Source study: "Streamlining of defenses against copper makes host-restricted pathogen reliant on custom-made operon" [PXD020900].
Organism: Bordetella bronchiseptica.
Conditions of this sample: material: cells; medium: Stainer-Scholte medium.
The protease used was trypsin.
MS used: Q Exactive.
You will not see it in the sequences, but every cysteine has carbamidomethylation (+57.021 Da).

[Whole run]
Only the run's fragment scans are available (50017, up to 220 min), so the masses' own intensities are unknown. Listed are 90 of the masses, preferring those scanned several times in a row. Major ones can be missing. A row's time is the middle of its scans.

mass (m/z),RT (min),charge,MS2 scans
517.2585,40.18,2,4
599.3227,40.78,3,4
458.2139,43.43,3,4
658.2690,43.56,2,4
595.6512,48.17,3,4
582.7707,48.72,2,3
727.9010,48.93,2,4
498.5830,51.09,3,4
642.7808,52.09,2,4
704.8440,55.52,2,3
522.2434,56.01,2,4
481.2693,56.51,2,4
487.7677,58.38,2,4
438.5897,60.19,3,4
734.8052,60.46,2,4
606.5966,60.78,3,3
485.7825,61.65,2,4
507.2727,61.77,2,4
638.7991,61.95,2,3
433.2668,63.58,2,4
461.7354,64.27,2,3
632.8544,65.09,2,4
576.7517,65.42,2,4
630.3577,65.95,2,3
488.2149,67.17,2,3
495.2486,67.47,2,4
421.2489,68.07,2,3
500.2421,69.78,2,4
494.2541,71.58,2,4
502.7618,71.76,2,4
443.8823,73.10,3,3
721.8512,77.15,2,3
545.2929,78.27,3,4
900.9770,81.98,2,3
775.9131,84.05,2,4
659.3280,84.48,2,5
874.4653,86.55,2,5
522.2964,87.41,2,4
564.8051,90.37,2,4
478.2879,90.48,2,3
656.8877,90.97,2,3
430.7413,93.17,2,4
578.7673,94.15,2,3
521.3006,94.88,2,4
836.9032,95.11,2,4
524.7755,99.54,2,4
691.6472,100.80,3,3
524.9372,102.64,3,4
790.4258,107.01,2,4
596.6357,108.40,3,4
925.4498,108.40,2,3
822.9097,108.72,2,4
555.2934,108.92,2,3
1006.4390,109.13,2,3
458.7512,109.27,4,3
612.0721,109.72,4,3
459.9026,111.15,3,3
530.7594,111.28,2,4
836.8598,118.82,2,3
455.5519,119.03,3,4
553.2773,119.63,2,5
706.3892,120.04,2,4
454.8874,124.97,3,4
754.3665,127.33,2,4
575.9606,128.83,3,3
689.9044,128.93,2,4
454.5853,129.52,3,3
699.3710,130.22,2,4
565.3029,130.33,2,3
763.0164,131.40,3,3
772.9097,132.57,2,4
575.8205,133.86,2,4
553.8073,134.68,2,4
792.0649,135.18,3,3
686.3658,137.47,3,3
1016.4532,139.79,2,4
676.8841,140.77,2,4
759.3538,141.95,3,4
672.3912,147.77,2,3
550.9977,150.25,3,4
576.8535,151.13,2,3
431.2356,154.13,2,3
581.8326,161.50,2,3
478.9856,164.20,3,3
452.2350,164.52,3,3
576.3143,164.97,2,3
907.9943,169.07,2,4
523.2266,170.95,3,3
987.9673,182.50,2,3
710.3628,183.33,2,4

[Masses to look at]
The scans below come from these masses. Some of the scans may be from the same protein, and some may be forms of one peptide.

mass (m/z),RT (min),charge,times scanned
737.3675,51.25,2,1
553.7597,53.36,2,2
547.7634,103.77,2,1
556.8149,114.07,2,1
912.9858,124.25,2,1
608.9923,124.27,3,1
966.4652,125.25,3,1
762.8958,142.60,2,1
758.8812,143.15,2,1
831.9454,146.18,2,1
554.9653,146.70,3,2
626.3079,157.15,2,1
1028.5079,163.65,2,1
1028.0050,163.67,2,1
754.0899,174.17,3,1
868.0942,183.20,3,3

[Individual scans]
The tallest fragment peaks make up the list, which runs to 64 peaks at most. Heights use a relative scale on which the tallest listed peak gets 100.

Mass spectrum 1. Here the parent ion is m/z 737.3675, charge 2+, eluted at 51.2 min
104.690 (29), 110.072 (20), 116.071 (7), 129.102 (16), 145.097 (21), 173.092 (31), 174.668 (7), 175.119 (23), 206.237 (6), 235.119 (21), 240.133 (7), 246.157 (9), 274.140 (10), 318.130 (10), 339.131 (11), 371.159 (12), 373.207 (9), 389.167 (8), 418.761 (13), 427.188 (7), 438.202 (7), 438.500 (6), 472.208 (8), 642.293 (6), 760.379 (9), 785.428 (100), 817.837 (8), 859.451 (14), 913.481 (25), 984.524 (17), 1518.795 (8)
Best hit: TATDTAQPGSQAVAR
Conf.: 99%
Alternative assignments: nothing close
Source protein: Amidase (BB3200, A0A0H3LP53)
Peak identities: 785.428 y8 | 173.092 b2 | 913.481 y9 | 175.119 y1 | 145.097 a2 | 984.524 y10 | 371.159 b4-H2O | 274.140 b3 | 318.130 TDT internal | 246.157 y2 | 389.167 b4 | 472.208 b5-H2O

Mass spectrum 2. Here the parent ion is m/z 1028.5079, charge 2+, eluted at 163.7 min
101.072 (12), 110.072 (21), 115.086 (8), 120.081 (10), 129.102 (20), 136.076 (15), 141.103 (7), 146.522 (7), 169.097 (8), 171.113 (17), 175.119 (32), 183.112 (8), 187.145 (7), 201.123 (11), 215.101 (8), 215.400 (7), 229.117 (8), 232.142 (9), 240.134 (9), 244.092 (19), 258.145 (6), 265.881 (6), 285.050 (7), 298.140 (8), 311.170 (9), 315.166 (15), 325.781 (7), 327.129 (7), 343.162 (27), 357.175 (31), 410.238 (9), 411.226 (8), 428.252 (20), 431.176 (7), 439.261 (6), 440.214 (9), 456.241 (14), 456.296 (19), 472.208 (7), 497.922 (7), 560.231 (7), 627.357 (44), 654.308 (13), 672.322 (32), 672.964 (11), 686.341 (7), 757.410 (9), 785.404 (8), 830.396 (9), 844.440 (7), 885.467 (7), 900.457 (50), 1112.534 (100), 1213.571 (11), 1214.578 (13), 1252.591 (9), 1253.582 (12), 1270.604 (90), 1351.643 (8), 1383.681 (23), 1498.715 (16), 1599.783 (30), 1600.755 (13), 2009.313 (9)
Best hit: IGADVTDIGTPDGTDGNPALR picked at isotope +1
Conf.: 99%
Alternative assignments: nothing close
Source protein: Exodeoxyribonuclease 7 large subunit (xseA, Q7WKU2)
Peak identities: 1112.534 y11 | 1270.604 y13 | 900.457 y9 | 627.357 y6 | 175.119 y1 | 672.322 b7 | 357.175 b4 | 343.162 GADV internal | 1383.681 y14 | 428.252 a5 | 244.092 GAD internal | 456.296 y4 | 171.113 b2 | 1498.715 y15 | 456.241 b5 | 654.308 b7-H2O | 1214.578 y12 iso1 | 1253.582 y13-NH3 | 201.123 VT internal | 1213.571 y12 | 757.410 a8 | 1252.591 y13-H2O | 229.117 DI internal | 215.101 DV internal | 785.404 b8 | 169.097 PA internal | 183.112 VT-H2O internal | 431.176 DVTD internal | 141.103 PA-CO internal | 439.261 y4-NH3

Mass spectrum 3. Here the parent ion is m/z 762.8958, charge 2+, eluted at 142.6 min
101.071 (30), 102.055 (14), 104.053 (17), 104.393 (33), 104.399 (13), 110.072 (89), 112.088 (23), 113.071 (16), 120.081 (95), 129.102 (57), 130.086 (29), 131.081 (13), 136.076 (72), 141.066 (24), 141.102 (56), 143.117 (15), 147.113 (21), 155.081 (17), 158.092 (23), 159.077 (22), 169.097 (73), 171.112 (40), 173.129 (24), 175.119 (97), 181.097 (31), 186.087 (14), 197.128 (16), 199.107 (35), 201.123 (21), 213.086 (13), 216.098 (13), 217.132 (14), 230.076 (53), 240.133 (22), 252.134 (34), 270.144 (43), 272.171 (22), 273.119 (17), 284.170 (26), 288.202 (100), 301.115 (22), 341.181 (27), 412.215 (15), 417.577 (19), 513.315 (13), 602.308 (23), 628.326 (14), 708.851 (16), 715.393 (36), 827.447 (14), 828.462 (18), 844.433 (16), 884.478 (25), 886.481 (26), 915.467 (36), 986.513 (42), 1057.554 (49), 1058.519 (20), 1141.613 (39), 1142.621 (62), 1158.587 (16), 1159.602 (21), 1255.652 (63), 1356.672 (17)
Best hit: APTPTAAAELACVPR
Conf.: 99%
Alternative assignments: nothing close
Source protein: Exodeoxyribonuclease 7 large subunit (xseA, Q7WKU2)
Peak identities: 175.119 y1 | 169.097 b2 | 1255.652 y12 | 141.102 a2 | 1057.554 y10 | 270.144 b3 | 986.513 y9 | 915.467 y8 | 715.393 y6 | 252.134 b3-H2O | 341.181 PTAA internal | 112.088 immonium R-NH3 | 158.092 y1-NH3 | 602.308 y5 | 272.171 y2 | 1356.672 y13 | 844.433 y7 | 1158.587 y11 | 628.326 y12^2 | 102.055 immonium E

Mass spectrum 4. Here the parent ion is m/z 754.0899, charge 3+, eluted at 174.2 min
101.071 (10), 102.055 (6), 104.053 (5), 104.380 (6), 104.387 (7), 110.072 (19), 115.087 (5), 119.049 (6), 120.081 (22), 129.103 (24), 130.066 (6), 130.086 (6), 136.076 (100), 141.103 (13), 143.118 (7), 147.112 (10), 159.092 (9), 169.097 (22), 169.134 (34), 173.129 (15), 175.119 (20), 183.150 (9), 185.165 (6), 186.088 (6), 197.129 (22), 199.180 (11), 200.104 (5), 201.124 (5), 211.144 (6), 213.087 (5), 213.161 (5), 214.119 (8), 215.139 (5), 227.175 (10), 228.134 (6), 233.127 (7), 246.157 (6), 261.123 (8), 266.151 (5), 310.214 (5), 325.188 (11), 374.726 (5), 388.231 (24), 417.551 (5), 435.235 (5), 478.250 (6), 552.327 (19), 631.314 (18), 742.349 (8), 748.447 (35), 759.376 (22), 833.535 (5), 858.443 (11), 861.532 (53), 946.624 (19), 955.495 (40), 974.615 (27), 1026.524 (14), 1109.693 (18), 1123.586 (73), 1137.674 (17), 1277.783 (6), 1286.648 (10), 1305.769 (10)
Best hit: RAPQVPVIIYPAPVQGADAAAR
Conf.: 99%
Alternative assignments: nothing close
Source protein: Exodeoxyribonuclease 7 large subunit (xseA, Q7WKU2)
Peak identities: 136.076 immonium Y | 1123.586 y12 | 861.532 b8 | 955.495 y10 | 748.447 b7 | 169.134 VP-CO internal | 974.615 b9 | 388.231 y4 | 169.097 AP internal | 197.129 VP internal | 759.376 y8 | 175.119 y1 | 946.624 a9 | 552.327 b5 | 631.314 y7 | 1137.674 b10 | 1026.524 y11 | 141.103 AP-CO internal | 199.180 II-CO internal | 325.188 b6^2 | 858.443 y9 | 227.175 II internal | 101.071 immonium Q | 1305.769 b12 | 1286.648 y13 | 261.123 YP internal | 742.349 y8-NH3 | 214.119 AAA internal | 233.127 YP-CO internal | 186.088 QG internal | 478.250 y10^2 | 246.157 y2 | 228.134 QV internal | 185.165 VI-CO internal | 374.726 b7^2 | 310.214 PVI internal | 833.535 a8 | 266.151 PAP internal | 213.161 VI internal

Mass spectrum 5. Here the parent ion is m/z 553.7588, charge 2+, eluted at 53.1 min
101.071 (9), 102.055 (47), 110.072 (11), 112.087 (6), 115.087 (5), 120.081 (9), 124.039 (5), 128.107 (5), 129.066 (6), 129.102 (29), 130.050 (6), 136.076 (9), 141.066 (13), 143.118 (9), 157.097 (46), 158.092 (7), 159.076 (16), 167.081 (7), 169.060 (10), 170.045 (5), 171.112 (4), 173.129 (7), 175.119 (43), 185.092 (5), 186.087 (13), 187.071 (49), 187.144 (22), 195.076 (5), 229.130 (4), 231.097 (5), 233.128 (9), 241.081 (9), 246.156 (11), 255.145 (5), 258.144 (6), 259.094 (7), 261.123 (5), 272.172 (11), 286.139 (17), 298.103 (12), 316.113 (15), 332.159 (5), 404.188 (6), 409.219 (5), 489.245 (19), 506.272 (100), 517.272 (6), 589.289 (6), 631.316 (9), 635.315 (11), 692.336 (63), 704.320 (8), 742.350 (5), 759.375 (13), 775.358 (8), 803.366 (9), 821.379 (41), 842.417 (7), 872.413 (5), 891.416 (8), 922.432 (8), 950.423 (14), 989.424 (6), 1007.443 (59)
Best hit: VGEEGEPYAR
Conf.: 99%
Alternative assignments: nothing close
Source protein: Thioesterase family protein (L490_3492, A0ABR4RIY8)
Peak identities: 506.272 y4 | 692.336 y6 | 1007.443 y9 | 187.071 GE internal | 102.055 immonium E | 157.097 b2 | 175.119 y1 | 821.379 y7 | 129.102 a2 | 489.245 y4-NH3 | 286.139 b3 | 159.076 GE-CO internal | 316.113 GEE internal | 950.423 y8 | 298.103 GEE-H2O internal | 246.156 y2 | 635.315 y5 | 169.060 GE-H2O internal | 233.128 PY-CO internal | 803.366 y7-H2O | 136.076 immonium Y | 241.081 EE-H2O internal | 158.092 y1-NH3 | 259.094 EE internal | 989.424 y9-H2O | 258.144 a3 | 112.087 immonium R-NH3 | 332.159 PYA internal | 409.219 y3 | 261.123 PY internal | 231.097 EE-CO internal | 229.130 y2-NH3

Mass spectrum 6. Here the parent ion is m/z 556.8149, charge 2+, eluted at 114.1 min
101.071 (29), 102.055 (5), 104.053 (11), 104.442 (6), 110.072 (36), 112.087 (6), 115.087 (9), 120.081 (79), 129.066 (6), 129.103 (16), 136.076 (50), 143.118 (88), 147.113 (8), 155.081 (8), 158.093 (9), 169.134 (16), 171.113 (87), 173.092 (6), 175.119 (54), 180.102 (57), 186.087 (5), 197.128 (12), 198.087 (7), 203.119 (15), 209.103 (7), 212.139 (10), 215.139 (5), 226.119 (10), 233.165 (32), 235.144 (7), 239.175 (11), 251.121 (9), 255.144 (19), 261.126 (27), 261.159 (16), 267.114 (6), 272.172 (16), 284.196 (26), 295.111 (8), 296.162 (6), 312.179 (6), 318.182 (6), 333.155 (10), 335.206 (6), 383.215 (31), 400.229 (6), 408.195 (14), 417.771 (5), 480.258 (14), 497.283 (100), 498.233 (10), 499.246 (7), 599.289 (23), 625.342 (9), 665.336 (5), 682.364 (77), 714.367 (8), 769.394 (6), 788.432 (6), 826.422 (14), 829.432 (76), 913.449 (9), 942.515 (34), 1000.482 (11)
Best hit: AVLFGQPGAPR
Conf.: 99%
Alternative assignments: nothing close
Source protein: Glutathione S-transferase (L490_2231, A0ABR4RF03)
Peak identities: 497.283 y5 | 143.118 a2 | 171.113 b2 | 120.081 immonium F | 682.364 y7 | 829.432 y8 | 175.119 y1 | 942.515 y9 | 233.165 LF-CO internal | 101.071 immonium Q | 284.196 b3 | 255.144 y2-NH3 | 272.172 y2 | 261.159 LF internal | 480.258 y5-NH3 | 226.119 QP internal | 333.155 FGQ internal | 158.093 y1-NH3 | 625.342 y6 | 155.081 PG internal | 112.087 immonium R-NH3 | 318.182 LFG internal | 129.066 GA internal | 400.229 y4 | 665.336 y7-NH3 | 186.087 GQ internal
Probable co-eluting peptide: LM[Oxidation]FMQSSGGLTDAHR (3+, m/z 556.26): 261.126 b2 | 312.179 y2 | 383.215 y3 | 408.195 b3 | 599.289 y5 | 769.394 y7 | 826.422 y8 | 913.449 y9 | 1000.482 y10

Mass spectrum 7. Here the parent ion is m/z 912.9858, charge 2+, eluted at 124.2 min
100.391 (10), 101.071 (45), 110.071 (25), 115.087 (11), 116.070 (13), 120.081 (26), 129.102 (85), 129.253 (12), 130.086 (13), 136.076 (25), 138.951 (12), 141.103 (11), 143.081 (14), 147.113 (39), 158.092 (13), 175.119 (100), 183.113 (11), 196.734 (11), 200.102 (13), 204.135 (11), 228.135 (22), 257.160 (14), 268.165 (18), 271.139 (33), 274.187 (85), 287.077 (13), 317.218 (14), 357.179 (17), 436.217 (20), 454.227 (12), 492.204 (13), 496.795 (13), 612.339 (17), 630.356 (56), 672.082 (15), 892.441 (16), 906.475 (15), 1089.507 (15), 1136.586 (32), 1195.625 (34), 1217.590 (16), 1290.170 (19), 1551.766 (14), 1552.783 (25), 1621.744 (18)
Best hit: AAQVGFVPRPGDQVEVR
Conf.: 90%
Alternative assignments: nothing close
Source protein: Exodeoxyribonuclease 7 large subunit (xseA, Q7WKU2)
Peak identities: 175.119 y1 | 274.187 y2 | 630.356 y5 | 101.071 immonium Q | 1195.625 b12 | 271.139 b3 | 120.081 immonium F | 357.179 QVE internal | 143.081 b2 | 257.160 y2-NH3 | 158.092 y1-NH3 | 115.087 a2

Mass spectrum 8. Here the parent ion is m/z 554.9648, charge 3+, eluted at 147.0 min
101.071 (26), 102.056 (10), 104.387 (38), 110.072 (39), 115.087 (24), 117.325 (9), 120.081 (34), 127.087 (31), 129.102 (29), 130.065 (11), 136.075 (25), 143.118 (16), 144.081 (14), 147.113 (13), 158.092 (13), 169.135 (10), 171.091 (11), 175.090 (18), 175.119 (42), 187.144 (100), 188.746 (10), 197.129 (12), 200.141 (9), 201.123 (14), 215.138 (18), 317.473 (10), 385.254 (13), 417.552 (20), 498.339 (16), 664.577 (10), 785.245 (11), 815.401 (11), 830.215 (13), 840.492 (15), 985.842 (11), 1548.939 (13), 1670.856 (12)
Best hit: TLEVGDAHQVDIPLR
Conf.: 90%
Alternative assignments: nothing close
Source protein: Thioesterase family protein (L490_3492, A0ABR4RIY8)
Peak identities: 187.144 a2 | 175.119 y1 | 110.072 immonium H | 101.071 immonium Q | 215.138 b2 | 498.339 y4 | 840.492 y7 | 158.092 y1-NH3 | 385.254 y3 | 197.129 b2-H2O | 102.056 immonium E

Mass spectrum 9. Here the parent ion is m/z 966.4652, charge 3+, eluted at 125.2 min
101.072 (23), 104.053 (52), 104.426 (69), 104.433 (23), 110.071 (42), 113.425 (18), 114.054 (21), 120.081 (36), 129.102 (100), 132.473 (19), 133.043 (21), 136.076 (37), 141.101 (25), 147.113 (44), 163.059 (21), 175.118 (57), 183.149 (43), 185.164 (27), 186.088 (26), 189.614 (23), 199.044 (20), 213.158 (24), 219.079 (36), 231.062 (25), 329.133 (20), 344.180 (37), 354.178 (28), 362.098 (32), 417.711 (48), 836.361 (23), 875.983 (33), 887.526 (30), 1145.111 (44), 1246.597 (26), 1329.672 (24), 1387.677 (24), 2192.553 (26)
Best hit: no confident match

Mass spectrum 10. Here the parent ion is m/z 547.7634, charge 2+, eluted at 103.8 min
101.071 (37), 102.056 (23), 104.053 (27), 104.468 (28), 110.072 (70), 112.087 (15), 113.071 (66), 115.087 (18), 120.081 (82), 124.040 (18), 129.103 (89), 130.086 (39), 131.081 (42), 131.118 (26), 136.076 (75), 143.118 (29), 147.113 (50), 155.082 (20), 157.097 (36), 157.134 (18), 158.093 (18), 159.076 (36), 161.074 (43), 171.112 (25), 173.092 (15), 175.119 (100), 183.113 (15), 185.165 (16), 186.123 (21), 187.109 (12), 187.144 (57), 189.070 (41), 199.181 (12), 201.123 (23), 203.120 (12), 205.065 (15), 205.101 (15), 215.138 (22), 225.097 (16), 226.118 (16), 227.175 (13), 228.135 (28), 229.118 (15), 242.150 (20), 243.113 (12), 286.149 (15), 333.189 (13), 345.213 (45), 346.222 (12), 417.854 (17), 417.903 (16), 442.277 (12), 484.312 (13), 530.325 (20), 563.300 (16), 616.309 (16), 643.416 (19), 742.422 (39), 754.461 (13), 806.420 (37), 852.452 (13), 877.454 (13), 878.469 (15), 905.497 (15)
Best hit: unknown

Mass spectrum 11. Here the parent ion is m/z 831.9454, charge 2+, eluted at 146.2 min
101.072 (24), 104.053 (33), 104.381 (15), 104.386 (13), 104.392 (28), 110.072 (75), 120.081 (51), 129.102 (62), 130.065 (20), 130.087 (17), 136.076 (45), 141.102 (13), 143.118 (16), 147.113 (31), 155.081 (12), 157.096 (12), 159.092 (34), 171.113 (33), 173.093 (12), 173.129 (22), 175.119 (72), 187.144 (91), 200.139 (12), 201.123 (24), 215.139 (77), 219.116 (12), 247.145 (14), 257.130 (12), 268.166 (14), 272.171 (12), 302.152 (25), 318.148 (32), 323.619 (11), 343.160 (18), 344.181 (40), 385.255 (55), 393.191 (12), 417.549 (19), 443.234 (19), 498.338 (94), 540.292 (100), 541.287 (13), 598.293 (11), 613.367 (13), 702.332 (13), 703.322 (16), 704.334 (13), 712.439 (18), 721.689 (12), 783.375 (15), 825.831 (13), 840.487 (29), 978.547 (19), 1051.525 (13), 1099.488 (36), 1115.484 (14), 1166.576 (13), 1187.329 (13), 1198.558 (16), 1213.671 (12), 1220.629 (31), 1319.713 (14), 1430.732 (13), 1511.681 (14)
The same neutral mass as scan 8, in a different charge state. Shared peaks include scan 8's b2, y1, y3, y4 and y7.
Best hit: TLEVGDAHQVDIPLR
Conf.: 99%
Alternative assignments: nothing close
Source protein: Thioesterase family protein (L490_3492, A0ABR4RIY8)
Peak identities: 498.338 y4 | 187.144 a2 | 215.139 b2 | 110.072 immonium H | 175.119 y1 | 385.255 y3 | 344.181 b3 | 1220.629 y11 | 840.487 y7 | 101.072 immonium Q | 343.160 QVD internal | 712.439 y6 | 1319.713 y12 | 613.367 y5 | 1430.732 y13-H2O
Probable co-eluting peptide: VAM[Oxidation]VFGQMNEPPGNR (2+, m/z 831.89): 171.113 b2 | 318.148 b3 | 443.234 y4 | 540.292 y5 | 783.375 y7 | 1099.488 y10

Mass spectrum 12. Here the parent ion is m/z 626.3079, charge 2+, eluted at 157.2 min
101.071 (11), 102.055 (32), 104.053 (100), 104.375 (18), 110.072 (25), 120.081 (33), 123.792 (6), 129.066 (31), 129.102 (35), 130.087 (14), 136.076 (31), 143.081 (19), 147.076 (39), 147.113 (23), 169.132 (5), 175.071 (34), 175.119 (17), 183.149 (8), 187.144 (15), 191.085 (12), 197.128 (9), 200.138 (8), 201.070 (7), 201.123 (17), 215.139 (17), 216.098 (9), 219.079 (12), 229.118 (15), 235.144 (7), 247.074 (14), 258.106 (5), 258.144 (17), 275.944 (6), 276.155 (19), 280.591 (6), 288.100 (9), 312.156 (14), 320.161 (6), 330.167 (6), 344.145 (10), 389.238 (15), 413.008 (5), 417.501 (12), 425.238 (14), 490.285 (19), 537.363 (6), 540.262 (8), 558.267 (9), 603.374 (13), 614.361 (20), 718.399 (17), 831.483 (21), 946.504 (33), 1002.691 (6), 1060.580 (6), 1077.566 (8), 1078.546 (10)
Best hit: SSMDLDLTLEK
Conf.: 99%
Alternative assignments: nothing close
Source protein: Thioesterase family protein (L490_3492, A0ABR4RIY8)
Peak identities: 104.053 immonium M | 147.076 a2 | 129.102 y1-H2O | 175.071 b2 | 946.504 y8 | 102.055 immonium E | 147.113 y1 | 831.483 y7 | 276.155 y2 | 490.285 y4 | 718.399 y6 | 258.144 y2-H2O | 201.123 DL-CO internal | 215.139 LT internal | 229.118 DL internal | 389.238 y3 | 187.144 LT-CO internal | 312.156 DLT-H2O internal | 247.074 MD internal | 130.087 y1-NH3 | 603.374 y5 | 191.085 SM-CO internal | 219.079 SM internal | 344.145 DLD internal | 288.100 b3-H2O | 197.128 LT-H2O internal | 1077.566 y9 | 201.070 SM-H2O internal | 330.167 DLT internal

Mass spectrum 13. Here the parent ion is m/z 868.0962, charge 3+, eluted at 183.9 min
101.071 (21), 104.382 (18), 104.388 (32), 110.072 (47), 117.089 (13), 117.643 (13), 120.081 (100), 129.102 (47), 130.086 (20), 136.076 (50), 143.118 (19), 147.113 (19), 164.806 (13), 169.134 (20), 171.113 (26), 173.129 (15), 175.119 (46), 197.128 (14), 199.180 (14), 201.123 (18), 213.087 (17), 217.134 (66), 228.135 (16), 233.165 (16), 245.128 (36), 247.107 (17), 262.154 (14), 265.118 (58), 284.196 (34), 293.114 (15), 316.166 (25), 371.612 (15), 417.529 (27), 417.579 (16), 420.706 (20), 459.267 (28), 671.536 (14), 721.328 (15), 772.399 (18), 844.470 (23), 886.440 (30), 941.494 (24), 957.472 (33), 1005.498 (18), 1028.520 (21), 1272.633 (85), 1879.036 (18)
Best hit: not identified

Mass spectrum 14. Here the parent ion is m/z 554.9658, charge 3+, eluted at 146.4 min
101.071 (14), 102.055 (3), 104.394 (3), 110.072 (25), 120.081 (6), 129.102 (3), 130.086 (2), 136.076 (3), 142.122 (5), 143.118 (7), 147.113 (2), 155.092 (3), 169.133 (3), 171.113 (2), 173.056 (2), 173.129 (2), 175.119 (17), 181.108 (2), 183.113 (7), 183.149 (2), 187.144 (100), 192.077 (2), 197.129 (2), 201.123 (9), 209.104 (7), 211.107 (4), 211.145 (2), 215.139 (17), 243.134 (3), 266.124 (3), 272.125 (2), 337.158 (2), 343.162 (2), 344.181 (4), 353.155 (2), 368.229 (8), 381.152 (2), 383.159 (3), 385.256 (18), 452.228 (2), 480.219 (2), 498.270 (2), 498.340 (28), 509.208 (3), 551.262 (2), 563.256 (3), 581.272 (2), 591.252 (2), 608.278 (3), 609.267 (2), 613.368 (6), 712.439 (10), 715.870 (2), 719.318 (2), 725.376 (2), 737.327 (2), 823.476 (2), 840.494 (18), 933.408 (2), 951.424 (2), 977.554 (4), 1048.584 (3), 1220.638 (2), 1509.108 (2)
The same neutral mass as scan 11, in a different charge state and at about the same time. The peaks in common include scan 11's b3, y1, y3, y4, y5, y6, y7 and y11.
Best hit: TLEVGDAHQVDIPLR
Conf.: 99%
Alternative assignments: nothing close
Source protein: Thioesterase family protein (L490_3492, A0ABR4RIY8)
Peak identities: 187.144 a2 | 498.340 y4 | 110.072 immonium H | 385.256 y3 | 840.494 y7 | 215.139 b2 | 175.119 y1 | 101.071 immonium Q | 712.439 y6 | 368.229 y3-NH3 | 209.104 AH internal | 613.368 y5 | 344.181 b3 | 977.554 y8 | 102.055 immonium E | 266.124 HQ internal | 1048.584 y9 | 243.134 LE internal | 1220.638 y11 | 381.152 GDAH internal | 197.129 b2-H2O | 480.219 HQVD internal | 183.149 IP-CO internal | 343.162 QVD internal | 173.056 GD internal | 181.108 AH-CO internal | 211.145 IP internal | 715.870 y13-H2O^2 | 272.125 VGD internal

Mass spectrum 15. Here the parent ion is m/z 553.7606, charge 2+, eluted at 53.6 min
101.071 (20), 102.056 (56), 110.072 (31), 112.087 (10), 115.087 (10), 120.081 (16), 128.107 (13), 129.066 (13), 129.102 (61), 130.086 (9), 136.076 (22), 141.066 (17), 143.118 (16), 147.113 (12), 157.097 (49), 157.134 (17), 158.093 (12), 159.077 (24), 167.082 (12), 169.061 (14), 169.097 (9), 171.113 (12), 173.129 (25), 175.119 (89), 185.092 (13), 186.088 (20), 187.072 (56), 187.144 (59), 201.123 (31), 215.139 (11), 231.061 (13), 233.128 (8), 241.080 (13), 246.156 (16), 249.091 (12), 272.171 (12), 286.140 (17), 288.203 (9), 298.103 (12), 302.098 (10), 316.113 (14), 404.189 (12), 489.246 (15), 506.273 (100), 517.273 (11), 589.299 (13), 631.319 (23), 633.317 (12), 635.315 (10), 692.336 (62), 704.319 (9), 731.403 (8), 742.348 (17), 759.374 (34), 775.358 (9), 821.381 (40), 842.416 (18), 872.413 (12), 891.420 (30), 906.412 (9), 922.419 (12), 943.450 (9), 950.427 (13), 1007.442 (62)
The same precursor as scan 5. The peaks in common include scan 5's y1, y2, y4, y5, y6, y7, y8 and y9.
Best hit: VGEEGEPYAR
Conf.: 99%
Alternative assignments: nothing close
Source protein: Thioesterase family protein (L490_3492, A0ABR4RIY8)
Peak identities: 506.273 y4 | 175.119 y1 | 692.336 y6 | 1007.442 y9 | 129.102 a2 | 102.056 immonium E | 157.097 b2 | 821.381 y7 | 136.076 immonium Y | 286.140 b3 | 246.156 y2 | 489.246 y4-NH3 | 316.113 GEE internal | 950.427 y8 | 298.103 GEE-H2O internal | 158.093 y1-NH3 | 112.087 immonium R-NH3 | 635.315 y5

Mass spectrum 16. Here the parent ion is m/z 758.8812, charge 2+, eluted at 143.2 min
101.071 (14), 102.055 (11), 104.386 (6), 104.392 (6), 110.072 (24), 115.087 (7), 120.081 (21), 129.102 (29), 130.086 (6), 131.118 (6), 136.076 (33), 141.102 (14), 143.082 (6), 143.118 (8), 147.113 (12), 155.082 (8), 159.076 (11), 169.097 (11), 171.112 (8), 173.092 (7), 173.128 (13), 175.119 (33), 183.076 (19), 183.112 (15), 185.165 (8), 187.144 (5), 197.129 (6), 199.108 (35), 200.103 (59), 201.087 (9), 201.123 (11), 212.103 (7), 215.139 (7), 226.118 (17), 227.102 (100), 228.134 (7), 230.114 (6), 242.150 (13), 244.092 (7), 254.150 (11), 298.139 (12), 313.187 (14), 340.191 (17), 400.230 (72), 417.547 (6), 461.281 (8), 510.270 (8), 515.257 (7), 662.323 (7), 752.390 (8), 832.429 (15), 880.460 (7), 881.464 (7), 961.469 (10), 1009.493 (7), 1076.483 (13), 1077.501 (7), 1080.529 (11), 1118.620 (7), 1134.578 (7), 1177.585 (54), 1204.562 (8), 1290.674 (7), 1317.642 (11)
Best hit: AQLQDEGLFDPQR
Conf.: 90%
Alternative assignments: nothing close
Source protein: Exodeoxyribonuclease 7 large subunit (xseA, Q7WKU2)
Peak identities: 400.230 y3 | 200.103 b2 | 175.119 y1 | 120.081 immonium F | 183.076 b2-NH3 | 832.429 y7 | 313.187 b3 | 101.071 immonium Q | 1317.642 y11 | 102.055 immonium E | 961.469 y8 | 1204.562 y10 | 662.323 y5 | 515.257 y4

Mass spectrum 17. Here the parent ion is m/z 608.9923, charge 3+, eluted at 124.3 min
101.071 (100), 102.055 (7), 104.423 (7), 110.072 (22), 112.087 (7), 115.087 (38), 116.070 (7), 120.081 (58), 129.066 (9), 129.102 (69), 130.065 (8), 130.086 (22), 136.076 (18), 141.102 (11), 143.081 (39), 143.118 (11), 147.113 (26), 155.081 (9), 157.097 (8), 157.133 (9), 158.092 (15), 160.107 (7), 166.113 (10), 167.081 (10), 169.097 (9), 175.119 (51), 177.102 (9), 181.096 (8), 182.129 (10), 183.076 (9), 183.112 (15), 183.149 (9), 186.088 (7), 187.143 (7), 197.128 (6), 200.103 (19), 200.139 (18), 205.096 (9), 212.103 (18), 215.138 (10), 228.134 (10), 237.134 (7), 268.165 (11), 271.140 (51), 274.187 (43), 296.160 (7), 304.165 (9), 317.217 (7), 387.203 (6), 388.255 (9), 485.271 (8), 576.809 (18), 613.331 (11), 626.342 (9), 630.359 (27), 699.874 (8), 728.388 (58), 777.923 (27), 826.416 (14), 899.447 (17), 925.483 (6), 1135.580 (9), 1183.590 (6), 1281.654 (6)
The same neutral mass as scan 7, at another charge and at about the same time. Recurring here: scan 7's b2, b3, y1, y2 and y5.
Best hit: AAQVGFVPRPGDQVEVR
Conf.: 99%
Alternative assignments: nothing close
Source protein: Exodeoxyribonuclease 7 large subunit (xseA, Q7WKU2)
Peak identities: 101.071 immonium Q | 129.102 VG-CO internal | 728.388 y13^2 | 120.081 immonium F | 271.140 b3 | 175.119 y1 | 274.187 y2 | 143.081 b2 | 115.087 a2 | 777.923 y14^2 | 630.359 y5 | 200.103 AQ internal | 200.139 QV-CO internal | 576.809 y10^2 | 158.092 y1-NH3 | 613.331 y5-NH3 | 228.134 QV internal | 626.342 y11^2 | 304.165 VGF internal | 177.102 GF-CO internal | 1135.580 y10-NH3 | 205.096 GF internal | 155.081 PG internal | 699.874 y12^2 | 485.271 y4-NH3 | 157.097 VG internal | 102.055 immonium E | 112.087 immonium R-NH3 | 197.128 VP internal

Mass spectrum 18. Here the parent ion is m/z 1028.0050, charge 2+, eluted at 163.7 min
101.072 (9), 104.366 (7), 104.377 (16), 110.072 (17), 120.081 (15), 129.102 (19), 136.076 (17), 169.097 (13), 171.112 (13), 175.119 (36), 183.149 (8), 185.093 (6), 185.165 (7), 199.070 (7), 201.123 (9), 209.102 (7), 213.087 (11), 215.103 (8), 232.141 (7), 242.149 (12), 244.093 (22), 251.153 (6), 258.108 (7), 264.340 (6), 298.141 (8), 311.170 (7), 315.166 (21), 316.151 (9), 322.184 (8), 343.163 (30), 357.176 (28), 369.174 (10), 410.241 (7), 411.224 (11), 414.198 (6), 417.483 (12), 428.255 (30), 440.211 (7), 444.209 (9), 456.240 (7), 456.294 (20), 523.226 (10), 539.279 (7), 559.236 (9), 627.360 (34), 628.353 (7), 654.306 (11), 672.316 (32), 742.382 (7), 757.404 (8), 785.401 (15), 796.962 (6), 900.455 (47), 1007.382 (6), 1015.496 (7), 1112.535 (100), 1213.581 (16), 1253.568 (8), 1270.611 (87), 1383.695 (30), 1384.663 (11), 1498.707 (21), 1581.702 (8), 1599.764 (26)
Best hit: IGADVTDIGTPDGTDGNPALR
Conf.: 99%
Alternative assignments: nothing close
Source protein: Exodeoxyribonuclease 7 large subunit (xseA, Q7WKU2)
Peak identities: 1112.535 y11 | 1270.611 y13 | 900.455 y9 | 175.119 y1 | 627.360 y6 | 672.316 b7 | 1383.695 y14 | 343.163 GADV internal | 357.176 b4 | 1599.764 y16 | 244.093 GAD internal | 1498.707 y15 | 456.294 y4 | 1213.581 y12 | 785.401 b8 | 171.112 b2 | 169.097 PA internal | 242.149 b3 | 654.306 b7-H2O | 213.087 PD internal | 316.151 DVT internal | 201.123 VT internal | 1253.568 y13-NH3 | 757.404 a8 | 1581.702 b17-H2O | 215.103 DV internal | 298.141 DVT-H2O internal | 742.382 y7 | 539.279 b6-H2O | 1015.496 y10 | 456.240 b5 | 185.093 PD-CO internal

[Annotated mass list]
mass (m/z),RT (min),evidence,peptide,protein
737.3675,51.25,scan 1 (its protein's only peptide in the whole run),TATDTAQPGSQAVAR,Amidase (A0A0H3LP53) (rests on one peptide)
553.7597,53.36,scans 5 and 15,VGEEGEPYAR,Thioesterase family protein (A0ABR4RIY8)
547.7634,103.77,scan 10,no label,-
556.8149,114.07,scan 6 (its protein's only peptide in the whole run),AVLFGQPGAPR,Glutathione S-transferase (A0ABR4RF03) (rests on one peptide)
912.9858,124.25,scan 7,AAQVGFVPRPGDQVEVR,xseA
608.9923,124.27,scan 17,AAQVGFVPRPGDQVEVR,xseA
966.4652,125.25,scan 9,no label,-
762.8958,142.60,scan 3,APTPTAAAELACVPR,xseA
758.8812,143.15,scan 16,AQLQDEGLFDPQR,xseA
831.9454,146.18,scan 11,TLEVGDAHQVDIPLR,Thioesterase family protein (A0ABR4RIY8)
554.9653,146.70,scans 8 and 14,TLEVGDAHQVDIPLR,Thioesterase family protein (A0ABR4RIY8)
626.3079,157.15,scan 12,SSMDLDLTLEK,Thioesterase family protein (A0ABR4RIY8)
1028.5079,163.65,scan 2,IGADVTDIGTPDGTDGNPALR picked at isotope +1,xseA
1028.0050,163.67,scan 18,IGADVTDIGTPDGTDGNPALR,xseA
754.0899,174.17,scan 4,RAPQVPVIIYPAPVQGADAAAR,xseA
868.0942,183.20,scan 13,no label,-

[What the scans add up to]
- Scans 2, 3, 4, 7, 16, 17 and 18: 5 peptides of Exodeoxyribonuclease 7 large subunit (xseA, Q7WKU2). These scans cover residues 74-90, 126-138, 170-191, 260-274 and 441-461 of its 463 residues.
- Scans 5, 8, 11, 12, 14 and 15: 3 peptides of Thioesterase family protein (L490_3492, A0ABR4RIY8). These scans cover residues 10-24 and 95-115 of its 149 residues.